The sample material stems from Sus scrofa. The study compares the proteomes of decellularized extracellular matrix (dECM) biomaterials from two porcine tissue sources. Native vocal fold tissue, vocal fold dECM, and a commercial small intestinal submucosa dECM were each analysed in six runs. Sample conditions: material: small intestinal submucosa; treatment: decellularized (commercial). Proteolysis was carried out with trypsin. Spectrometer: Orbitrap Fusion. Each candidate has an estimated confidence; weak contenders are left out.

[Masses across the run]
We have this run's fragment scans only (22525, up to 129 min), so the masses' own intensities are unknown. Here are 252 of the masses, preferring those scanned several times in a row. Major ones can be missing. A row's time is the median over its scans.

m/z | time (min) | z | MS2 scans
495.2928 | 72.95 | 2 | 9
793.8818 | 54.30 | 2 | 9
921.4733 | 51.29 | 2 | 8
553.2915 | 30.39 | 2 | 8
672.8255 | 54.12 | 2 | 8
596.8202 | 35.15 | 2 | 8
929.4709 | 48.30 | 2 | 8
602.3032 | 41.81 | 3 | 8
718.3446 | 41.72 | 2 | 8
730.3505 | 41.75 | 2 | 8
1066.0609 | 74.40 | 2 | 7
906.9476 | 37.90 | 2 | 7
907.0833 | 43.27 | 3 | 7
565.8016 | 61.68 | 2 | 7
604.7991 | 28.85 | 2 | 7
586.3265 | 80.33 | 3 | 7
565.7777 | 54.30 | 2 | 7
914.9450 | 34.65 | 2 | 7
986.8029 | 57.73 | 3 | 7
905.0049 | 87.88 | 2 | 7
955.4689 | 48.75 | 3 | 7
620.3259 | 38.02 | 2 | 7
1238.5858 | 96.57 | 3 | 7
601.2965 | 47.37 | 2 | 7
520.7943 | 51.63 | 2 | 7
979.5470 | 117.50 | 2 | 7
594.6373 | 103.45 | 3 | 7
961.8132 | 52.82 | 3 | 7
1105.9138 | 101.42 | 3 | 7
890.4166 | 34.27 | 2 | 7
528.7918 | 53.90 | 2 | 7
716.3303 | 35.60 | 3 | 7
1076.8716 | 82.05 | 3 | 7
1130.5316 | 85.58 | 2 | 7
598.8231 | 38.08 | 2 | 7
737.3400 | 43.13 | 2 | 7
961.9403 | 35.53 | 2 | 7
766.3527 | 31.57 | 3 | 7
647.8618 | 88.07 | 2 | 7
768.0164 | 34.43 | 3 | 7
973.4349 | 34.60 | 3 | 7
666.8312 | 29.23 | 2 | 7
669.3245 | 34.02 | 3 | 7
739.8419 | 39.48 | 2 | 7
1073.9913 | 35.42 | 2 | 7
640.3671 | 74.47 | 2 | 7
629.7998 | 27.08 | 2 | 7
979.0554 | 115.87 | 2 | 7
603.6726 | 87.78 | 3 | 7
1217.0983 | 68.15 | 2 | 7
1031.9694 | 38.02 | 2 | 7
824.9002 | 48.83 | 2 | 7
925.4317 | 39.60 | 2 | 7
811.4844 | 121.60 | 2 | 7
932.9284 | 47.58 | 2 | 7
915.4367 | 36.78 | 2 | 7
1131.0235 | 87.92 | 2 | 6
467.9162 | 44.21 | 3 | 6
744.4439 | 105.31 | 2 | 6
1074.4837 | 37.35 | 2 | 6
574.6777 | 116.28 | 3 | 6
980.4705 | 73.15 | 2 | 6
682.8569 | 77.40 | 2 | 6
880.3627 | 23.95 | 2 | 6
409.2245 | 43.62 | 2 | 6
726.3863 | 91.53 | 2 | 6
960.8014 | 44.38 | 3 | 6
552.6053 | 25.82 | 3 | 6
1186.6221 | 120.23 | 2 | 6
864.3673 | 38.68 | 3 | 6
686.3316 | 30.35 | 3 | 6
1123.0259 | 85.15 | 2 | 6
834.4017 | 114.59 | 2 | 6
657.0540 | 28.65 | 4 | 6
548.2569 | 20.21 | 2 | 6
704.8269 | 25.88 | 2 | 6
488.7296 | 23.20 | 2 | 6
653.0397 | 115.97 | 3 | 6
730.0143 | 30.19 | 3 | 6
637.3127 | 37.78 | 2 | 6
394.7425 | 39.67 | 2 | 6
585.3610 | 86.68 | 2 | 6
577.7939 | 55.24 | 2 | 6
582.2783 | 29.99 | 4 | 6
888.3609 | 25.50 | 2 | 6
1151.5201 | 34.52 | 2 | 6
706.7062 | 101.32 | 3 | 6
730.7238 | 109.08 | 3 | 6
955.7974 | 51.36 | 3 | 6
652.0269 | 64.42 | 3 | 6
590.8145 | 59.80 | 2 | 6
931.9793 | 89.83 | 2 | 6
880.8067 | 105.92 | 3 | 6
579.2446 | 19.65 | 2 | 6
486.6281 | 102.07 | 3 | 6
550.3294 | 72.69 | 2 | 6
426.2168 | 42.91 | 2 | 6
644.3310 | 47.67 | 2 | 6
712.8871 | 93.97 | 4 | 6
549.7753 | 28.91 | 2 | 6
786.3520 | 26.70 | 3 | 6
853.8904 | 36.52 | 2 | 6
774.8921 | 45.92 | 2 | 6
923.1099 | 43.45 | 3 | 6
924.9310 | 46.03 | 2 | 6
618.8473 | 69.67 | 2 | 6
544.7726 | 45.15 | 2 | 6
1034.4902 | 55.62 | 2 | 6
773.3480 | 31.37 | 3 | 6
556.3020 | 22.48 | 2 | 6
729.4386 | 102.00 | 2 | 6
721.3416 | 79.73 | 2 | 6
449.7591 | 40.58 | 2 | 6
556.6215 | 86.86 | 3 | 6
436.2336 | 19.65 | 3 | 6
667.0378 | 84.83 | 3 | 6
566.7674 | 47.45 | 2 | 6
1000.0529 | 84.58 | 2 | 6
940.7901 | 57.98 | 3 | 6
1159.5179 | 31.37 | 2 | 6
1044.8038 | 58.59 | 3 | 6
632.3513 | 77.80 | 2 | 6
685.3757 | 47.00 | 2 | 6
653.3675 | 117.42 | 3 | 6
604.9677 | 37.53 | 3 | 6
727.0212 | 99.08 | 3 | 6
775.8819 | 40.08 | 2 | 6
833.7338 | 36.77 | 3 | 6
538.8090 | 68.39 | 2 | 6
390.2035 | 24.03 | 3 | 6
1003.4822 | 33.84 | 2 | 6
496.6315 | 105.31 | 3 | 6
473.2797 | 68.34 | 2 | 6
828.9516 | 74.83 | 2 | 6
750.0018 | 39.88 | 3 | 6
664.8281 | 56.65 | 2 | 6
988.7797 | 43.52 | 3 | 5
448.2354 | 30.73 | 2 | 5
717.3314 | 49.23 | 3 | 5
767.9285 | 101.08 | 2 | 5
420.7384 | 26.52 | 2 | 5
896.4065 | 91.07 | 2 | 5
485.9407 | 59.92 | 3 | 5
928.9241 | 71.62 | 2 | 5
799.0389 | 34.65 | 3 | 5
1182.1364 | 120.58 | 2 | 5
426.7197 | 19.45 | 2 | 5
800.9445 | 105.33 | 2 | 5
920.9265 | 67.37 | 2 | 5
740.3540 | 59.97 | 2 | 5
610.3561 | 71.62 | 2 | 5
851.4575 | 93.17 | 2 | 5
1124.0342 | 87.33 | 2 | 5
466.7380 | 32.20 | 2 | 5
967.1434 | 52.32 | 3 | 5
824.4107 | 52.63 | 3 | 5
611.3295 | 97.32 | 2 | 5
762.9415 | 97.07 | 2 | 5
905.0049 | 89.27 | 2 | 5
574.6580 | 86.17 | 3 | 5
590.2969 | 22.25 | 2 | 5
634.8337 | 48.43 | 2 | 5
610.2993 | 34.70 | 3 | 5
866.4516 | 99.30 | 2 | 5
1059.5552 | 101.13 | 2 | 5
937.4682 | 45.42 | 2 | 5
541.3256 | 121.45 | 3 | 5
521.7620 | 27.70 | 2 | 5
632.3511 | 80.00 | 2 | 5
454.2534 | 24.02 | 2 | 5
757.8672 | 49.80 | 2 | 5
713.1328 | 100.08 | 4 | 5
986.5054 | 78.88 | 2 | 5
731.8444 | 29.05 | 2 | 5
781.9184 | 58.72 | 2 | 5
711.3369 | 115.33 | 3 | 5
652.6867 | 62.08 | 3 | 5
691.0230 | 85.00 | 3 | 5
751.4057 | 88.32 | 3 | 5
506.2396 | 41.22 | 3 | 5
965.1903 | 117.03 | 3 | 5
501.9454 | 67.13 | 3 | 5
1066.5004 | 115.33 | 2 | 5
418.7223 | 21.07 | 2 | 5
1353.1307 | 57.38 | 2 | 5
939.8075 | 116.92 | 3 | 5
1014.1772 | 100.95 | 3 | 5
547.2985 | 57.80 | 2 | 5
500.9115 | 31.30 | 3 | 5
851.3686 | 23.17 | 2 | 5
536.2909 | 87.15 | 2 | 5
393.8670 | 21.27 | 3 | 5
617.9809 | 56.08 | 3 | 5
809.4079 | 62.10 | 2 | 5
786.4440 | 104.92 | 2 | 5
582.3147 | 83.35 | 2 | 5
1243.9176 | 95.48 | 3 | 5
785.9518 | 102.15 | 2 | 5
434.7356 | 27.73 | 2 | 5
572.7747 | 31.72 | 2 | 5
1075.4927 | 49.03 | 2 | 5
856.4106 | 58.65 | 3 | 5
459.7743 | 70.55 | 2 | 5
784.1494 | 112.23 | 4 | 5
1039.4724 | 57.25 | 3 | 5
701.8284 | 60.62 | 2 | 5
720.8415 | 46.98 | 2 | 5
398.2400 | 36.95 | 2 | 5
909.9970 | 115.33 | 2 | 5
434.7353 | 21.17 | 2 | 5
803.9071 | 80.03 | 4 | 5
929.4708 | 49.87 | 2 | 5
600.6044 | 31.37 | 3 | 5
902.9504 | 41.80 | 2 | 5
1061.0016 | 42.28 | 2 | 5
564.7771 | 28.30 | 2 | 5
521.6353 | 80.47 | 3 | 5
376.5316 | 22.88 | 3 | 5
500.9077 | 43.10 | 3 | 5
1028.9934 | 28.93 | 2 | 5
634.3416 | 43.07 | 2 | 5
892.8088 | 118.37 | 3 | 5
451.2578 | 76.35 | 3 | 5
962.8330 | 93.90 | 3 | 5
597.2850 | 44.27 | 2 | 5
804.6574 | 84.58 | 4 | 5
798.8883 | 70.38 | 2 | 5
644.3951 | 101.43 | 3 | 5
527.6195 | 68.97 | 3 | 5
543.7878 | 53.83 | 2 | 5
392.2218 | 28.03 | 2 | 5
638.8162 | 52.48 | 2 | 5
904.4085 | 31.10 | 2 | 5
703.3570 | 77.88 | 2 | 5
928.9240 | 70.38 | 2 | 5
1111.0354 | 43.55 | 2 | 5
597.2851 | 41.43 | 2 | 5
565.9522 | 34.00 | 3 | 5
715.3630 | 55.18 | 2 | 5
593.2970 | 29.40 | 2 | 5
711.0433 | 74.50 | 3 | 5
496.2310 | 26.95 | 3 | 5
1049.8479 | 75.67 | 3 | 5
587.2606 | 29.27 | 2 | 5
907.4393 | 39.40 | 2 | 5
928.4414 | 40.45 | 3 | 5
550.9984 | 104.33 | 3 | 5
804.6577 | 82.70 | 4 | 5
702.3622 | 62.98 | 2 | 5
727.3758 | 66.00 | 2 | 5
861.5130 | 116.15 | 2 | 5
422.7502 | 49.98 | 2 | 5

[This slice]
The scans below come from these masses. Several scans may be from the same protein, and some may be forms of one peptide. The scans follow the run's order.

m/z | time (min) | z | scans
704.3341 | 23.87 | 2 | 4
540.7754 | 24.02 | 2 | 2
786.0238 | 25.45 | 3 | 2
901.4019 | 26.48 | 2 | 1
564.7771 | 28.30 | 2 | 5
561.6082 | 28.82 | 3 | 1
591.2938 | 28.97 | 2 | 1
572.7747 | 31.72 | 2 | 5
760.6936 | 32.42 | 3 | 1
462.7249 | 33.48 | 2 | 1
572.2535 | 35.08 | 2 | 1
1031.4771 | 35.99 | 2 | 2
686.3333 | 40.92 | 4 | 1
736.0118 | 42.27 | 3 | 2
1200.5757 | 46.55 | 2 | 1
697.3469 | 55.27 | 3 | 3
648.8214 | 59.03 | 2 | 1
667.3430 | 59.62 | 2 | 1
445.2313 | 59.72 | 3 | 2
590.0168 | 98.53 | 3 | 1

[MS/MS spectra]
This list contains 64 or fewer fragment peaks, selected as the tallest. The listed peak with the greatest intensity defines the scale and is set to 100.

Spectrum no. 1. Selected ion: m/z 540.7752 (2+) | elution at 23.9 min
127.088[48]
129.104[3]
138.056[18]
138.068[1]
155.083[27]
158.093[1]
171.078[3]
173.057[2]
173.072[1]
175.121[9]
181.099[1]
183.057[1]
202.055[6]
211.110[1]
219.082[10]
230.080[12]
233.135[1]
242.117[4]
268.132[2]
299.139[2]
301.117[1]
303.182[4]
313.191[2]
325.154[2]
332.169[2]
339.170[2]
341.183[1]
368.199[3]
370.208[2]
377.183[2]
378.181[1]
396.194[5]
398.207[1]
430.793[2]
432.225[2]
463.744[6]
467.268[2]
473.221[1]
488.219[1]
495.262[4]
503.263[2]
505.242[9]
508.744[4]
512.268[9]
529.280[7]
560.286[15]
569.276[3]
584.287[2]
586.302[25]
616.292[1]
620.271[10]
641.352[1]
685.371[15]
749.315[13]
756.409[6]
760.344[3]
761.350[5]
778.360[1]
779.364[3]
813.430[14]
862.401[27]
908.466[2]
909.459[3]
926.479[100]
Best match: GPP[Oxidation]GAVGPSGP[Oxidation]R
Posterior probability: 0.70
Alternative assignments: GPP[Oxidation]GAVGP[Oxidation]SGPR [0.05]
The doubt is over which residue is modified.
Identified fragments, taking the likeliest candidate: 127.09 a2, 155.08 b2, 158.09 y1-NH3, 171.08 int. P[Oxidation]G, 175.12 y1, 211.11 int. PP[Oxidation], 242.12 int. P[Oxidation]GA, 268.13 b3, 299.14 int. GPSG, 325.15 b4, 339.17 int. PP[Oxidation]GA, 341.18 int. P[Oxidation]GAV, 368.20 a5, 378.18 b5-H2O, 396.19 b5, 398.21 int. P[Oxidation]GAVG, 432.23 y4, 463.74 y10++, 467.27 a6, 495.26 b6, 503.26 y11-H2O++, 512.27 y11++, 529.28 y5, 569.28 y6-NH3, 586.30 y6, 685.37 y7, 756.41 y8, 813.43 y9, 908.47 y10-H2O, 909.46 y10-NH3, 926.48 y10

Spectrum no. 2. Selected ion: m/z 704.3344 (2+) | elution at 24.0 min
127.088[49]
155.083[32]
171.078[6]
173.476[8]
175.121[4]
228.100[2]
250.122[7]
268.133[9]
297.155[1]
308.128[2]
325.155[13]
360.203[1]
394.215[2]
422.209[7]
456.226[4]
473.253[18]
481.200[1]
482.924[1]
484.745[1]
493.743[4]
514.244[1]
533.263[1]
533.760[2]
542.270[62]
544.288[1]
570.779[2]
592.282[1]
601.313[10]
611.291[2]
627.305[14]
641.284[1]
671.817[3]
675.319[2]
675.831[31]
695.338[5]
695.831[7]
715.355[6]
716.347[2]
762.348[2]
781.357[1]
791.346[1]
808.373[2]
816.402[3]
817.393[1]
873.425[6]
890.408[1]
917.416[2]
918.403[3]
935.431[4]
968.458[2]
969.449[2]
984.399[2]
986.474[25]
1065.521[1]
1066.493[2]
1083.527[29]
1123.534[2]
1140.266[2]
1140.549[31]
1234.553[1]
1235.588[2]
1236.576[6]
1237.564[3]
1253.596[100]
Best match: GPP[Oxidation]GPP[Oxidation]GTNGAP[Oxidation]GQR
Posterior probability: 0.90
Identified fragments: 127.09 a2, 155.08 b2, 171.08 int. P[Oxidation]G, 175.12 y1, 250.12 b3-H2O, 268.13 b3, 325.16 b4, 360.20 y3, 394.22 a5, 422.21 b5, 456.23 y4-NH3, 473.25 y4, 493.74 y10++, 533.26 y11-H2O++, 533.76 y11-NH3++, 542.27 y11++, 544.29 y5, 570.78 y12++, 592.28 b7, 601.31 y6, 627.31 y13++, 675.32 b8-H2O, 675.83 y14++, 695.34 precursor-H2O++, 695.83 precursor-NH3++, 715.36 y7, 816.40 y8, 873.43 y9, 917.42 b11-H2O, 918.40 b11-NH3, 935.43 b11, 968.46 y10-H2O, 969.45 y10-NH3, 986.47 y10, 1065.52 y11-H2O, 1066.49 y11-NH3, 1083.53 y11, 1123.53 y12-NH3, 1140.55 y12, 1235.59 y13-H2O, 1236.58 y13-NH3, 1253.60 y13

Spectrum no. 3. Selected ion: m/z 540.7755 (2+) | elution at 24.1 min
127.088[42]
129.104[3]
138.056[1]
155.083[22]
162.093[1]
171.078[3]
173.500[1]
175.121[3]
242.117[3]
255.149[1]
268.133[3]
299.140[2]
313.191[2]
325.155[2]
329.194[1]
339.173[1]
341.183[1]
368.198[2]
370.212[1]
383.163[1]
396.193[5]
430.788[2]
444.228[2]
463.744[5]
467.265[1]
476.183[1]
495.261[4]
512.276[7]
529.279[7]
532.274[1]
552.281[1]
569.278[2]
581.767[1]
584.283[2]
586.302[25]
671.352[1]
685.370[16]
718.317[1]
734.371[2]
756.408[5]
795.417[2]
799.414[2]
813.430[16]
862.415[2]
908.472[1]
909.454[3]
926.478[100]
Best match: GPP[Oxidation]GAVGP[Oxidation]SGPR
Posterior probability: 0.75
Identified fragments: 127.09 a2, 155.08 b2, 171.08 int. P[Oxidation]G, 175.12 y1, 242.12 int. P[Oxidation]GA, 255.15 y2-NH3, 268.13 b3, 325.16 b4, 329.19 y3, 341.18 int. P[Oxidation]GAV, 368.20 a5, 396.19 b5, 463.74 y10++, 467.27 a6, 495.26 b6, 529.28 y5, 552.28 b7, 569.28 y6-NH3, 586.30 y6, 685.37 y7, 756.41 y8, 795.42 y9-H2O, 813.43 y9, 908.47 y10-H2O, 909.45 y10-NH3, 926.48 y10

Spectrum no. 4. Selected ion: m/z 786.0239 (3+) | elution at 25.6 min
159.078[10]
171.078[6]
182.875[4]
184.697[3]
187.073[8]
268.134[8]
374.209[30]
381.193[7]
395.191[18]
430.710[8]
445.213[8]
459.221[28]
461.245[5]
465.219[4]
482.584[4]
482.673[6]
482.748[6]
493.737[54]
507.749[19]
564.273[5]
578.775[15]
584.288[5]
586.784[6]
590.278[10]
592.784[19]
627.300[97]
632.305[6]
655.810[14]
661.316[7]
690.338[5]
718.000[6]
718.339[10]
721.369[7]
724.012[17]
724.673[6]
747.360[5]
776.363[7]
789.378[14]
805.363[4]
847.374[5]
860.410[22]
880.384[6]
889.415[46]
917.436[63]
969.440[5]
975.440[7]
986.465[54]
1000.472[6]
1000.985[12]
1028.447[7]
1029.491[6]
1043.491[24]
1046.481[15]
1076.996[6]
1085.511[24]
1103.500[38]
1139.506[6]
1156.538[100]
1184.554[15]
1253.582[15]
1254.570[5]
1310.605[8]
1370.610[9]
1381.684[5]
Best match: GEP[Oxidation]GPQGHAGAAGPP[Oxidation]GPP[Oxidation]GSNGSP[Oxidation]GGK
Posterior probability: 0.70
Identified fragments: 159.08 a2, 171.08 int. P[Oxidation]G, 187.07 b2, 268.13 int. P[Oxidation]GP, 374.21 y4, 445.21 y10++, 461.25 y5, 493.74 y11++, 578.78 y13++, 590.28 int. P[Oxidation]GPQGH, 627.30 y14++, 632.31 y7, 655.81 y15++, 718.34 y17-NH3++, 724.01 y25+++, 776.36 y9, 847.37 b9, 889.42 y10, 969.44 y11-NH3, 975.44 b11, 986.47 y11, 1000.47 y23++, 1043.49 y12, 1046.48 b12, 1077.00 y25-NH3++, 1085.51 y25++, 1103.50 b13, 1139.51 y13-NH3, 1156.54 y13, 1253.58 y14, 1310.61 y15, 1370.61 b16

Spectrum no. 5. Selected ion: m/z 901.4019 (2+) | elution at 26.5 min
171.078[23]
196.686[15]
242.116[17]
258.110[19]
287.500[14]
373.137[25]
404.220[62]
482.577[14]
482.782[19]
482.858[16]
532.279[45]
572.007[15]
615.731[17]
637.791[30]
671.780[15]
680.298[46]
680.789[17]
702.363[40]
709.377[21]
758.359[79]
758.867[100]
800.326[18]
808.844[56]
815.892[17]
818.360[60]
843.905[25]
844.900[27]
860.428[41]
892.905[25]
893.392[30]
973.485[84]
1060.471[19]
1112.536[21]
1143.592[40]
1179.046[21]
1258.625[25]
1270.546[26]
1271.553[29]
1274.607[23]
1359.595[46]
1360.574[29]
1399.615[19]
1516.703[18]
Best match: DGNP[Oxidation]GSDGLP[Oxidation]GRDGAP[Oxidation]GSK
Posterior probability: 0.40
Identified fragments: 242.12 int. GAP[Oxidation], 258.11 int. P[Oxidation]GS, 373.14 int. P[Oxidation]GSD, 404.22 y4, 532.28 y6, 758.36 y16++, 758.87 y16++ isotope, 843.91 y18++, 860.43 y9, 892.91 precursor-NH3++, 973.49 y10, 1143.59 y12, 1258.63 y13, 1270.55 b13, 1271.55 b13 isotope

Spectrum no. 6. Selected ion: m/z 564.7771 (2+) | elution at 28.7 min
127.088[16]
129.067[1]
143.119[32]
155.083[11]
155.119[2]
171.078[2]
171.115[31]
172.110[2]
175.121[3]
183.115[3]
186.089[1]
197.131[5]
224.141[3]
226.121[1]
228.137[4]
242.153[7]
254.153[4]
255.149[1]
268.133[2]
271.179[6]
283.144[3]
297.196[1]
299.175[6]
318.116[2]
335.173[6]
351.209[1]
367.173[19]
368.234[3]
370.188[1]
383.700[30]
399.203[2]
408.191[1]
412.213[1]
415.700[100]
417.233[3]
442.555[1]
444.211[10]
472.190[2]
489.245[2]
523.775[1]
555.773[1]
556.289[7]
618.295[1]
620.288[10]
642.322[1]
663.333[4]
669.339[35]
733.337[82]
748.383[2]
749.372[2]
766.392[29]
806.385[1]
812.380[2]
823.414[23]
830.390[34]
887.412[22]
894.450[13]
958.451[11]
Best match: GLAGPP[Oxidation]GM[Oxidation]P[Oxidation]GAR
Posterior probability: 0.75
Identified fragments: 127.09 int. GP-CO, 129.07 int. AG, 143.12 a2, 155.08 int. GP, 171.08 int. P[Oxidation]G, 171.12 b2, 175.12 y1, 224.14 b3-H2O, 226.12 int. AGP, 242.15 b3, 268.13 int. GPP[Oxidation], 271.18 a4, 299.18 b4, 318.12 int. P[Oxidation]GM[Oxidation], 335.17 y7-CH4SO++, 367.17 y7++, 383.70 y8-CH4SO++, 399.20 y4-NH3, 412.21 y9-CH4SO++, 415.70 y8++, 444.21 y9++, 555.77 precursor-H2O++, 556.29 y6-CH4SO, 620.29 y6, 669.34 y7-CH4SO, 733.34 y7, 766.39 y8-CH4SO, 823.41 y9-CH4SO, 830.39 y8, 887.41 y9, 894.45 y10-CH4SO, 958.45 y10

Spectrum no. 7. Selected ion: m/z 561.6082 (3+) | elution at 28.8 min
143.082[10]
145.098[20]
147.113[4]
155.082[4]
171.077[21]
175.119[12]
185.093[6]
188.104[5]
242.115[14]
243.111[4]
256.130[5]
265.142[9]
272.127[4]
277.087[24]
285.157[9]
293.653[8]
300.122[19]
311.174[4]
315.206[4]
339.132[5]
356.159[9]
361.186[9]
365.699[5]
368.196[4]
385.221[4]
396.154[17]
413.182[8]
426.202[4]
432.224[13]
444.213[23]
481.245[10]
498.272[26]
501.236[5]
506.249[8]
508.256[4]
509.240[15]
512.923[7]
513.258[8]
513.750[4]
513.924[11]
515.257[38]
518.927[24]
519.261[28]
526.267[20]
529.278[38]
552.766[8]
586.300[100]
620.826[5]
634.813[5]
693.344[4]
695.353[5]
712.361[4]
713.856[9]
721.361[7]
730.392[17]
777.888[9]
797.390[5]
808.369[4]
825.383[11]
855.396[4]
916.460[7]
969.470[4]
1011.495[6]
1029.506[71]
Best match: unidentified

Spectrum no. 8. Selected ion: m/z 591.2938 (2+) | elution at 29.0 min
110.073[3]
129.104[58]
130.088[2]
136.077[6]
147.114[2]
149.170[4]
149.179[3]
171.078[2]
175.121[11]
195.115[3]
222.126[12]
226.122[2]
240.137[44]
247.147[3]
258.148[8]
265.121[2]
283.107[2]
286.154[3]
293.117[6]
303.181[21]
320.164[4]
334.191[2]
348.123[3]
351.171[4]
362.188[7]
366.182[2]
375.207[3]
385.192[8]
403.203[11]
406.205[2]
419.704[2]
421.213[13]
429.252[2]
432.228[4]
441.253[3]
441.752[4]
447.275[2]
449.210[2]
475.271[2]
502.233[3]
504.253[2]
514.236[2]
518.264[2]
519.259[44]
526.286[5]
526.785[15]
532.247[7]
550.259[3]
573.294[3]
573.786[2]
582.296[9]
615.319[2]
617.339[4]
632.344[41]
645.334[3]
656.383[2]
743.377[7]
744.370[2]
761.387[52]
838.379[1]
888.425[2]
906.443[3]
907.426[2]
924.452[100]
Best match: EKYEISEQR
Posterior probability: 0.99
Identified fragments: 136.08 Y immonium, 175.12 y1, 240.14 b2-H2O, 258.15 b2, 265.12 int. YE-CO, 286.15 y2-NH3, 293.12 int. YE, 303.18 y2, 403.20 b3-H2O, 406.21 int. YEI, 421.21 b3, 432.23 y3, 502.23 y4-NH3, 518.26 y8-NH3++, 519.26 y4, 532.25 b4-H2O, 550.26 b4, 582.30 precursor-H2O++, 615.32 y5-NH3, 632.34 y5, 645.33 b5-H2O, 743.38 y6-H2O, 761.39 y6, 906.44 y7-H2O, 907.43 y7-NH3, 924.45 y7

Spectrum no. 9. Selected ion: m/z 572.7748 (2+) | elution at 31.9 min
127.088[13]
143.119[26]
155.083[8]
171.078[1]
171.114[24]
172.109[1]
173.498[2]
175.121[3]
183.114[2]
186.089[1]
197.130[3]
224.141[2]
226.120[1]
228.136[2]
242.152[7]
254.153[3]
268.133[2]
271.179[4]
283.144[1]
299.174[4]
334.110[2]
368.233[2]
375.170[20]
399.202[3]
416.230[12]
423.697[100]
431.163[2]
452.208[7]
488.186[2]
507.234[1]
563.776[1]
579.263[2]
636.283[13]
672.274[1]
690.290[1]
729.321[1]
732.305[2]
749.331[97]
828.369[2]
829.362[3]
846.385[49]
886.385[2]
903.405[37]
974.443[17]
Best match: unidentified

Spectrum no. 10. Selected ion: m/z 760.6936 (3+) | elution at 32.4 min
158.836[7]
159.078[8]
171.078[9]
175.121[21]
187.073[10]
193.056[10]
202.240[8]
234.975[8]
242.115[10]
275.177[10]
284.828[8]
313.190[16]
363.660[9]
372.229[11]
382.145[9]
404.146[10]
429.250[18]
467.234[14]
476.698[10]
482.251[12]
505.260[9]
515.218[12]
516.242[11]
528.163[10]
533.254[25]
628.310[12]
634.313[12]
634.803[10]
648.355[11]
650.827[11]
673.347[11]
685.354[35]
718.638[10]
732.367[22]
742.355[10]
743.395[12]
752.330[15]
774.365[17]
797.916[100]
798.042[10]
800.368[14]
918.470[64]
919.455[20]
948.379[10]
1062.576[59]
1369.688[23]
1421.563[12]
Best match: GENGSP[Oxidation]GAPGAP[Oxidation]GHP[Oxidation]GPP[Oxidation]GPVGPAGK
Posterior probability: 0.30
Identified fragments: 159.08 a2, 171.08 int. P[Oxidation]G, 187.07 b2, 242.12 int. P[Oxidation]GA, 275.18 y3, 313.19 y7++, 372.23 y4, 429.25 y5, 533.25 int. PGAP[Oxidation]GH, 685.35 y15++, 797.92 y18++, 918.47 y21++, 1062.58 y12, 1369.69 y15

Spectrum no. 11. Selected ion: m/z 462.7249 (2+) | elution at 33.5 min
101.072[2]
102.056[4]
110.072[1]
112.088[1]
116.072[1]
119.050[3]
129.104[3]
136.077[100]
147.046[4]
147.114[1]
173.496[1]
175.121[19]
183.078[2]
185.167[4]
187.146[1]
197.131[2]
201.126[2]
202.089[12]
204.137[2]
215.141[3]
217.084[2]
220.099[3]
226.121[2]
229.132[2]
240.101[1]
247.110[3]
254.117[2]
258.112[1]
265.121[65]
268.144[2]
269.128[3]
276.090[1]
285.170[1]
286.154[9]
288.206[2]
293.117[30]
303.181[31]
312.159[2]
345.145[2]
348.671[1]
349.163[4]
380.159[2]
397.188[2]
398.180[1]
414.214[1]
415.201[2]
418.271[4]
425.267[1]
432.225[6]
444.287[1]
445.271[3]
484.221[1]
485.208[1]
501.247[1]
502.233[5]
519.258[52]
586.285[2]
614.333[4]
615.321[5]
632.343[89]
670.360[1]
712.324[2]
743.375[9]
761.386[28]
Against scan 8, this peptide measures about 257.14 Da lighter. The peaks in common include scan 8's y1, y2, y3, y4, y5 and y6. Shifted by that mass: scan 8's b4 to 293.12 (b2 here).
Best match: YEISEQR
Posterior probability: 0.99
Identified fragments: 101.07 Q immonium, 102.06 E immonium, 112.09 R-NH3 immonium, 136.08 Y immonium, 175.12 y1, 201.13 int. IS, 217.08 int. SE, 240.10 int. EQ-H2O, 258.11 int. EQ, 265.12 a2, 285.17 y2-H2O, 286.15 y2-NH3, 293.12 b2, 303.18 y2, 345.15 int. SEQ, 414.21 y3-H2O, 415.20 y3-NH3, 432.23 y3, 501.25 y4-H2O, 502.23 y4-NH3, 519.26 y4, 614.33 y5-H2O, 615.32 y5-NH3, 632.34 y5, 743.38 y6-H2O, 761.39 y6

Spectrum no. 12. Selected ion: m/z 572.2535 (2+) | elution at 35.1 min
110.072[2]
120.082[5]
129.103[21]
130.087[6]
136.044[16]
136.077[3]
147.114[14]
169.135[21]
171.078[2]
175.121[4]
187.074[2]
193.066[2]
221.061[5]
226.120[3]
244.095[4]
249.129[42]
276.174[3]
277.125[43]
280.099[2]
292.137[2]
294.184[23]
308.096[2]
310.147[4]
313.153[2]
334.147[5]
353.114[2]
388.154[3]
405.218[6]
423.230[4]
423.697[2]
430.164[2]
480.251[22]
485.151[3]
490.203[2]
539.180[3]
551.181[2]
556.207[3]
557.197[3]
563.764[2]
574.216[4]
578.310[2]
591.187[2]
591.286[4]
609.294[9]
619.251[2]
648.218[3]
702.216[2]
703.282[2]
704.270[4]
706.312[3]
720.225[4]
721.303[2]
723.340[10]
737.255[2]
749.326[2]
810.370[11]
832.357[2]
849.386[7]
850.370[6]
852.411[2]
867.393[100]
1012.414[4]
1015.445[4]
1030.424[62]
Best match: LM[Dioxidation]GSNEGEFK
Posterior probability: 0.90
Identified fragments: 120.08 F immonium, 129.10 y1-H2O, 130.09 y1-NH3, 147.11 y1, 187.07 int. EG, 193.07 int. M[Dioxidation]G-CO, 221.06 int. M[Dioxidation]G, 244.10 int. NE, 249.13 a2, 276.17 y2-H2O, 277.13 b2, 294.18 y2, 308.10 int. M[Dioxidation]GS, 334.15 b3, 388.15 int. GSNE, 405.22 y3-H2O, 423.23 y3, 430.16 int. NEGE, 480.25 y4, 591.29 y5-H2O, 609.29 y5, 703.28 b7-H2O, 706.31 y6-NH3, 723.34 y6, 810.37 y7, 849.39 y8-H2O, 850.37 y8-NH3, 867.39 y8, 1012.41 y9-H2O, 1030.42 y9

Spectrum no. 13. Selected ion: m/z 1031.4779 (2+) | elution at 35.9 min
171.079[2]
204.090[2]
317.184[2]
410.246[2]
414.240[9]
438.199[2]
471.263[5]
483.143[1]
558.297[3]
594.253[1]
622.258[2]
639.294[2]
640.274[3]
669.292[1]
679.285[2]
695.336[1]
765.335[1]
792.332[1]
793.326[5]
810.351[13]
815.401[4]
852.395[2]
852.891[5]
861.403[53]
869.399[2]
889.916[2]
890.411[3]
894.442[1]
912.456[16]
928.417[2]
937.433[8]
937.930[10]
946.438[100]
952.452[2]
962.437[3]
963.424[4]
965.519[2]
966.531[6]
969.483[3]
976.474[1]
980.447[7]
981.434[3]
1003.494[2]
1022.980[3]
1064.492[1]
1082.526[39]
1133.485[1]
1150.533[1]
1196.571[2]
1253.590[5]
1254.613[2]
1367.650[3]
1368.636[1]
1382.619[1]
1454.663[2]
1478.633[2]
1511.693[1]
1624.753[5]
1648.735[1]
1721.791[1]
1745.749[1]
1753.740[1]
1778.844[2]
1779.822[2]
Best match: GLP[Oxidation]GPP[Oxidation]GSNGNP[Oxidation]GPP[Oxidation]GSSGPP[Oxidation]GK
Posterior probability: 0.75
Identified fragments: 171.08 int. P[Oxidation]G, 317.18 y3, 414.24 y4, 471.26 y5, 558.30 y6, 695.34 b8, 815.40 y9, 852.40 y19-H2O++, 852.89 y19-NH3++, 861.40 y19++, 889.92 y20++, 890.41 y20++ isotope, 894.44 y10-H2O, 912.46 y10, 937.43 y21-H2O++, 937.93 y21-NH3++, 946.44 y21++, 952.45 y11-NH3, 962.44 b11-H2O, 963.42 b11-NH3, 969.48 y11, 980.45 b11, 1022.98 precursor-NH3++, 1082.53 y12, 1133.49 b13-NH3, 1150.53 b13, 1196.57 y13, 1253.59 y14, 1367.65 y15, 1454.66 y16, 1511.69 y17, 1624.75 y18, 1648.74 b19, 1721.79 y19, 1778.84 y20

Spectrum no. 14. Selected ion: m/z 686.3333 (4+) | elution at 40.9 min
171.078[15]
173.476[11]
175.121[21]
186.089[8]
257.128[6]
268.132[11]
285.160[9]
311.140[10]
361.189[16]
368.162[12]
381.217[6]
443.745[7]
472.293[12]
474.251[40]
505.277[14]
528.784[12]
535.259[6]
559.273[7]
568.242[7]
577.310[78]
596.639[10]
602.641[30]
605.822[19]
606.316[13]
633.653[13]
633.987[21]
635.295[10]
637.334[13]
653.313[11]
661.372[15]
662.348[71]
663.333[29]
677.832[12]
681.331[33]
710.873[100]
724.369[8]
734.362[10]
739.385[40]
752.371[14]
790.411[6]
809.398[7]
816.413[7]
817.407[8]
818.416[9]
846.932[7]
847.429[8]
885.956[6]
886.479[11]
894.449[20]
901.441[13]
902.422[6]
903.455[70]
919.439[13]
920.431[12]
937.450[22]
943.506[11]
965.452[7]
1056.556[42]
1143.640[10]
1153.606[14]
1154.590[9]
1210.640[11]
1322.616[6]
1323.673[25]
Best match: unassigned

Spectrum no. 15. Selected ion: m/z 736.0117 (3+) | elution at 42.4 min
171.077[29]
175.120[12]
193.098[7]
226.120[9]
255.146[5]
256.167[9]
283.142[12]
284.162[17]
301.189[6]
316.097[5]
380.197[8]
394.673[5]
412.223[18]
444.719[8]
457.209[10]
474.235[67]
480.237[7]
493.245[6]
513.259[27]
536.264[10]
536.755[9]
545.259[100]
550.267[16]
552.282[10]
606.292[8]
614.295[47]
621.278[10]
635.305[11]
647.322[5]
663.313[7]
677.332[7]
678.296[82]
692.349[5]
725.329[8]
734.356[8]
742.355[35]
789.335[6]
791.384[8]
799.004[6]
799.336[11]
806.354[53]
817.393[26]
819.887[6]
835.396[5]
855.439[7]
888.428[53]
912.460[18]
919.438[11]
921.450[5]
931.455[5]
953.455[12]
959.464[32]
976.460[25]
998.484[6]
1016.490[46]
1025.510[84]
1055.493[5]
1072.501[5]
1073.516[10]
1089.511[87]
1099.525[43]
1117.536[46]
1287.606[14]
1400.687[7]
Best match: GPAGPP[Oxidation]GPP[Oxidation]GAAGTP[Oxidation]GLQGM[Oxidation]P[Oxidation]GER
Posterior probability: 0.70
Identified fragments: 171.08 int. P[Oxidation]G, 175.12 y1, 226.12 b3, 255.15 a4, 283.14 b4, 284.16 int. P[Oxidation]GL, 380.20 b5, 394.67 y7-H2O++, 412.22 int. P[Oxidation]GLQ, 457.21 y4-NH3, 474.24 y4, 493.25 b6, 513.26 y10-CH4SO++, 545.26 y10++, 550.27 b7, 614.30 y6-CH4SO, 621.28 y5, 647.32 b8, 678.30 y6, 742.36 b9-H2O, 806.35 y7, 817.39 b10, 819.89 y17-H2O++, 855.44 y8-CH4SO, 888.43 b11, 912.46 y9-CH4SO, 919.44 y8, 953.46 y20-H2O++, 959.46 b12, 976.46 y9, 998.48 b13-H2O, 1016.49 b13, 1025.51 y10-CH4SO, 1089.51 y10, 1099.53 b14-H2O, 1117.54 b14, 1287.61 b16, 1400.69 b17

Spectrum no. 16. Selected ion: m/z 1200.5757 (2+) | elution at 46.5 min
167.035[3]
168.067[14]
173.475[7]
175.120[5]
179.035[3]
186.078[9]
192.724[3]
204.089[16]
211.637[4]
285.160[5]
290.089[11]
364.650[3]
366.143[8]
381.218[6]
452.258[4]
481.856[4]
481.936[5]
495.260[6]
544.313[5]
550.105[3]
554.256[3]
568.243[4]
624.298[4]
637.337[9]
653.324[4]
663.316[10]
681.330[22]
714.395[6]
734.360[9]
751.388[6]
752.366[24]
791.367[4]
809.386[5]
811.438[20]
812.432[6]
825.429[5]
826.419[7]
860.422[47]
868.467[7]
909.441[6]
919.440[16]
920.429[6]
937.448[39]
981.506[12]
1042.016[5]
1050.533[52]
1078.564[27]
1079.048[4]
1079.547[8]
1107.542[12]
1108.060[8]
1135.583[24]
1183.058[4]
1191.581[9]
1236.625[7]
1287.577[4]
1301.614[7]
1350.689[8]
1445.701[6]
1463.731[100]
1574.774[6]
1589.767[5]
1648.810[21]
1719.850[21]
Best match: GEGGPP[Oxidation]GIAGQP[Oxidation]GGTGPP[Oxidation]GPP[Oxidation]GP[Oxidation]QGVK
Posterior probability: 0.70
Identified fragments: 285.16 int. QGV, 381.22 int. PP[Oxidation]GI, 452.26 int. PP[Oxidation]GIA, 544.31 y5, 568.24 b7, 663.32 b8-H2O, 681.33 b8, 714.40 y7, 734.36 b9-H2O, 752.37 b9, 791.37 b10-H2O, 809.39 b10, 811.44 y8, 860.42 y19++, 868.47 y9, 919.44 b11-H2O, 920.43 b11-NH3, 937.45 b11, 981.51 y10, 1042.02 y23-NH3++, 1050.53 y23++, 1078.56 y11, 1079.05 y24++, 1079.55 y24++ isotope, 1107.54 y25++, 1135.58 y12, 1191.58 precursor-H2O++, 1236.63 y13, 1350.69 y15, 1445.70 y16-H2O, 1463.73 y16, 1574.77 y17-NH3, 1648.81 y18, 1719.85 y19

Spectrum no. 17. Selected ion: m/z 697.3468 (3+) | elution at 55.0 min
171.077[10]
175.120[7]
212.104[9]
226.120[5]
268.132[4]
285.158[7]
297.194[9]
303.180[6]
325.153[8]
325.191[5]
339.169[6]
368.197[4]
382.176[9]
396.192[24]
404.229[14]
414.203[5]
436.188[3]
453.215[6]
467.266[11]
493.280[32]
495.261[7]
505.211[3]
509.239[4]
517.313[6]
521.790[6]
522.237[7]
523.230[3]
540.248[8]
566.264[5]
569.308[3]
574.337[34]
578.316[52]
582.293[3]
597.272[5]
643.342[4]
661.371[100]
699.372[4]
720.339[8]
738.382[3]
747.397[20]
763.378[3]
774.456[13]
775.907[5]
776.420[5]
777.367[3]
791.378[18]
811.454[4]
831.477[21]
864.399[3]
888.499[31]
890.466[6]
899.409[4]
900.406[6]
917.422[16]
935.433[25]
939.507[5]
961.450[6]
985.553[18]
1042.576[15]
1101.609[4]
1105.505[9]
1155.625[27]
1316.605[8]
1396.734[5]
Best match: GSP[Oxidation]GPQGPP[Oxidation]GAP[Oxidation]GPGGISGITGAR
Posterior probability: 0.70
Identified fragments: 171.08 int. P[Oxidation]G, 175.12 y1, 212.10 int. GPG, 226.12 int. PQ, 268.13 int. P[Oxidation]GP, 303.18 y3, 325.15 int. GPP[Oxidation]G, 325.19 int. PGGI, 339.17 int. PP[Oxidation]GA, 382.18 int. P[Oxidation]GPGG, 396.19 int. P[Oxidation]GPQ, 404.23 y4, 453.22 int. P[Oxidation]GPQG, 493.28 y11++, 495.26 int. P[Oxidation]GPGGI, 509.24 int. PP[Oxidation]GAP[Oxidation]G, 517.31 y5, 521.79 y12++, 522.24 b6-H2O, 540.25 b6, 569.31 y13-H2O++, 574.34 y6, 578.32 y13++, 597.27 b7, 661.37 y7, 747.40 y17++, 774.46 y8, 775.91 y18++, 831.48 y9, 864.40 b10, 888.50 y10, 917.42 b11-H2O, 935.43 b11, 985.55 y11, 1042.58 y12, 1105.51 b13, 1155.63 y13, 1316.61 b16, 1396.73 y16

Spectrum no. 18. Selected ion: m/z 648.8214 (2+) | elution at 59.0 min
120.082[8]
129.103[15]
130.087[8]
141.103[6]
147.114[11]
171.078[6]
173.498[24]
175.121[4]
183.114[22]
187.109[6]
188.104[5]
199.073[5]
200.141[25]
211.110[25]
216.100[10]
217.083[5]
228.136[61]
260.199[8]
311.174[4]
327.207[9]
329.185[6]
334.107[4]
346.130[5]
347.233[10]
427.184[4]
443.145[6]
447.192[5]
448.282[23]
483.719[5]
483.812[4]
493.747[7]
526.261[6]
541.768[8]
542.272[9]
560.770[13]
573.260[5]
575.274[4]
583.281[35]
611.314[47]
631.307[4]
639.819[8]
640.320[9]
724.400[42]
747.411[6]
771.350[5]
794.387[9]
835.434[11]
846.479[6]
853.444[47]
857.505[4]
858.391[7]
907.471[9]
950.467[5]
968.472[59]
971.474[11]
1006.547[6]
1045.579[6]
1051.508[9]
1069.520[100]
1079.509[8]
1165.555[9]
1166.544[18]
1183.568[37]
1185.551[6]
Best match: INTDEIM[Dioxidation]TSLK
Posterior probability: 0.90
Identified fragments: 129.10 y1-H2O, 130.09 y1-NH3, 147.11 y1, 188.10 int. NT-CO, 199.07 int. TD-H2O, 200.14 a2, 211.11 b2-NH3, 216.10 int. NT, 217.08 int. TD, 228.14 b2, 260.20 y2, 311.17 b3-H2O, 329.19 b3, 346.13 int. TDE, 347.23 y3, 427.18 b4-NH3, 448.28 y4, 526.26 y9-H2O++, 573.26 b5, 583.28 y10-H2O++, 611.31 y5, 639.82 precursor-H2O++, 640.32 precursor-NH3++, 724.40 y6, 835.43 y7-H2O, 853.44 y7, 950.47 y8-H2O, 968.47 y8, 1051.51 y9-H2O, 1069.52 y9, 1165.56 y10-H2O, 1166.54 y10-NH3, 1183.57 y10

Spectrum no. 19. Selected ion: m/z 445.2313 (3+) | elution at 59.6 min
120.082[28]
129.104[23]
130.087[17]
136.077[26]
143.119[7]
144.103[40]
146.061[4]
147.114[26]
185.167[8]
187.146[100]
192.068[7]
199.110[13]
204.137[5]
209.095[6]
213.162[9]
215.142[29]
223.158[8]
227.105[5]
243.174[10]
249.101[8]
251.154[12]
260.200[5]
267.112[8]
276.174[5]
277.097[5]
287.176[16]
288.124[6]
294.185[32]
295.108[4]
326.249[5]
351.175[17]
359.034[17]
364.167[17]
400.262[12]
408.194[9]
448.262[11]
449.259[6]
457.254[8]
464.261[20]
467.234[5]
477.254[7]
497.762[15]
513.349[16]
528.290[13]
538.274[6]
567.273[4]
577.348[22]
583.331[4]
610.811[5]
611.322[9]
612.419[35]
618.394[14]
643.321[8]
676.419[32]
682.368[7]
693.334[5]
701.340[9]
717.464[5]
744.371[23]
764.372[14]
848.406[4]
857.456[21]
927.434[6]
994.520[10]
Best match: IPEHLTDAYFK
Posterior probability: 0.99
Identified fragments: 120.08 F immonium, 129.10 y1-H2O, 130.09 y1-NH3, 136.08 Y immonium, 147.11 y1, 276.17 y2-H2O, 288.12 int. TDA, 294.19 y2, 364.17 int. PEH, 449.26 a4, 457.25 y3, 467.23 int. HLTD, 477.25 b4, 497.76 y8++, 528.29 y4, 610.81 y10++, 643.32 y5, 693.33 int. PEHLTD, 744.37 y6, 857.46 y7, 994.52 y8

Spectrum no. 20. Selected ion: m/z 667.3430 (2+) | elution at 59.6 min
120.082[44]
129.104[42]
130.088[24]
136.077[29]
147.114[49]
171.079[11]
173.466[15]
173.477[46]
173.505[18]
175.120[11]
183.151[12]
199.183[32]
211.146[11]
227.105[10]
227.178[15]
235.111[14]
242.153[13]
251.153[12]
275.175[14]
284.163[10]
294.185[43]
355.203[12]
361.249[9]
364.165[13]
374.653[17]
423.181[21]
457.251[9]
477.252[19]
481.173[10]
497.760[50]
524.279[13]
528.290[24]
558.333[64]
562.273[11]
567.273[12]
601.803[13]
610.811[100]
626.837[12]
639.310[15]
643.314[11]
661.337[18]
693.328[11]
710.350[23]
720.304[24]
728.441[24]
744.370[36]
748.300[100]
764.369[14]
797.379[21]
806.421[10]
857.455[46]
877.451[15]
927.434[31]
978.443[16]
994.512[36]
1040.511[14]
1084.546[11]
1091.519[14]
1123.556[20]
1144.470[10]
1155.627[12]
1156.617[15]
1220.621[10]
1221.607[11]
The same neutral mass as scan 19, at another charge and at about the same time. The peaks in common include that scan's y3, y4, y5, y6, y7, y8, y8++ and y10++.
Best match: IPEHLTDAYFK
Posterior probability: 0.99
Identified fragments: 120.08 F immonium, 129.10 y1-H2O, 130.09 y1-NH3, 136.08 Y immonium, 147.11 y1, 183.15 a2, 211.15 b2, 227.11 int. PE, 235.11 int. AY, 251.15 int. HL, 294.19 y2, 364.17 int. PEH, 457.25 y3, 477.25 b4, 497.76 y8++, 528.29 y4, 562.27 y9++, 601.80 y10-H2O++, 610.81 y10++, 643.31 y5, 693.33 int. PEHLTD, 744.37 y6, 806.42 b7, 857.46 y7, 877.45 b8, 994.51 y8, 1040.51 b9, 1123.56 y9, 1220.62 y10

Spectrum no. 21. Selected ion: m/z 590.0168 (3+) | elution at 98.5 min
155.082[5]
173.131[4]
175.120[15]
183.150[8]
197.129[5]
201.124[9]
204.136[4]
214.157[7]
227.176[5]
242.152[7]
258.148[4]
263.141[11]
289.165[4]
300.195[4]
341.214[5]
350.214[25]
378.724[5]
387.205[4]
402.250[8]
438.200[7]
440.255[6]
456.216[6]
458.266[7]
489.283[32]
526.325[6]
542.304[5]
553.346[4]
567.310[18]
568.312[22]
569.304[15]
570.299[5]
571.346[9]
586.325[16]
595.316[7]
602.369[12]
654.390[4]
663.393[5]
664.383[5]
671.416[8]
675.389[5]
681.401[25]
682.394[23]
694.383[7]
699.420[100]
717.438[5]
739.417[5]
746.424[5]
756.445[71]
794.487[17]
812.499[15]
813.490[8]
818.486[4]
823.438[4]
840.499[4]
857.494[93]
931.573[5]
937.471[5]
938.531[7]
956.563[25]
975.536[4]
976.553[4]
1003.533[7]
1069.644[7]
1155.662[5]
Best match: QLSSGLLLVTGPLSLNR
Posterior probability: 0.99
Identified fragments: 155.08 int. GP, 173.13 int. LS-CO, 175.12 y1, 201.12 int. LS, 214.16 a2, 227.18 int. LL, 242.15 b2, 258.15 int. SGL, 289.17 y2, 350.21 y6++, 378.72 y7++, 402.25 y3, 456.22 b5-NH3, 489.28 y4, 526.33 y10-H2O++, 568.31 b6-H2O, 569.30 b6-NH3, 586.33 b6, 602.37 y5, 681.40 b7-H2O, 682.39 y6-NH3, 699.42 y6, 739.42 y7-NH3, 756.45 y7, 794.49 b8-H2O, 812.50 b8, 857.49 y8, 956.56 y9, 1069.64 b11

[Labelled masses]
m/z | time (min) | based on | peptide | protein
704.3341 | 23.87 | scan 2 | GPP[Oxidation]GPP[Oxidation]GTNGAP[Oxidation]GQR | COL3A1
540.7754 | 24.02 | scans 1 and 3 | GPP[Oxidation]GAVGP[Oxidation]SGPR (uncertain) | COL3A1, if the peptide is right
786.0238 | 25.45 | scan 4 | GEP[Oxidation]GPQGHAGAAGPP[Oxidation]GPP[Oxidation]GSNGSP[Oxidation]GGK (uncertain) | COL3A1, if the peptide is right
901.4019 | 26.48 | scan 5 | DGNP[Oxidation]GSDGLP[Oxidation]GRDGAP[Oxidation]GSK (only a guess) | COL3A1, if the peptide is right
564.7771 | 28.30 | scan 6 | GLAGPP[Oxidation]GM[Oxidation]P[Oxidation]GAR (uncertain) | COL3A1, if the peptide is right
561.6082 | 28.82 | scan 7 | not assigned | -
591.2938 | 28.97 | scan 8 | EKYEISEQR | RPL6
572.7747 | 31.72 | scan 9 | not assigned | -
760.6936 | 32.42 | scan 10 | GENGSP[Oxidation]GAPGAP[Oxidation]GHP[Oxidation]GPP[Oxidation]GPVGPAGK (only a guess) | COL3A1, if the peptide is right
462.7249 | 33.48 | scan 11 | YEISEQR | RPL6
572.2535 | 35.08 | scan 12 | LM[Dioxidation]GSNEGEFK | COL3A1
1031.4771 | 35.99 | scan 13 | GLP[Oxidation]GPP[Oxidation]GSNGNP[Oxidation]GPP[Oxidation]GSSGPP[Oxidation]GK (uncertain) | COL3A1, if the peptide is right
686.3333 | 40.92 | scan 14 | not assigned | -
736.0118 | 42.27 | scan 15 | GPAGPP[Oxidation]GPP[Oxidation]GAAGTP[Oxidation]GLQGM[Oxidation]P[Oxidation]GER (uncertain) | COL3A1, if the peptide is right
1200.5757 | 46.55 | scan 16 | GEGGPP[Oxidation]GIAGQP[Oxidation]GGTGPP[Oxidation]GPP[Oxidation]GP[Oxidation]QGVK (uncertain) | COL3A1, if the peptide is right
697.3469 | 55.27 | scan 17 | GSP[Oxidation]GPQGPP[Oxidation]GAP[Oxidation]GPGGISGITGAR (uncertain) | COL3A1, if the peptide is right
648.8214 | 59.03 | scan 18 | INTDEIM[Dioxidation]TSLK | COL3A1
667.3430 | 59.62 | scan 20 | IPEHLTDAYFK | RPL6
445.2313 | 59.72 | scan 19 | IPEHLTDAYFK | RPL6
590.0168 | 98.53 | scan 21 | QLSSGLLLVTGPLSLNR | RPL6

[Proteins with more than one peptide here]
- Scans 2, 12 and 18: 3 peptides of Collagen type III alpha 1 chain (COL3A1, A0A8D2BLC3). These scans cover residues 420-434, 1234-1244 and 1397-1406 of its 1471 residues. Scans 1, 3, 4, 5, 6, 10, 13, 15, 16 and 17 may belong here too.
- Scans 8, 11, 19, 20 and 21: 4 peptides of Large ribosomal subunit protein eL6 (RPL6, Q2YGT9). These scans cover residues 163-179, 204-214 and 234-242 of its 284 residues.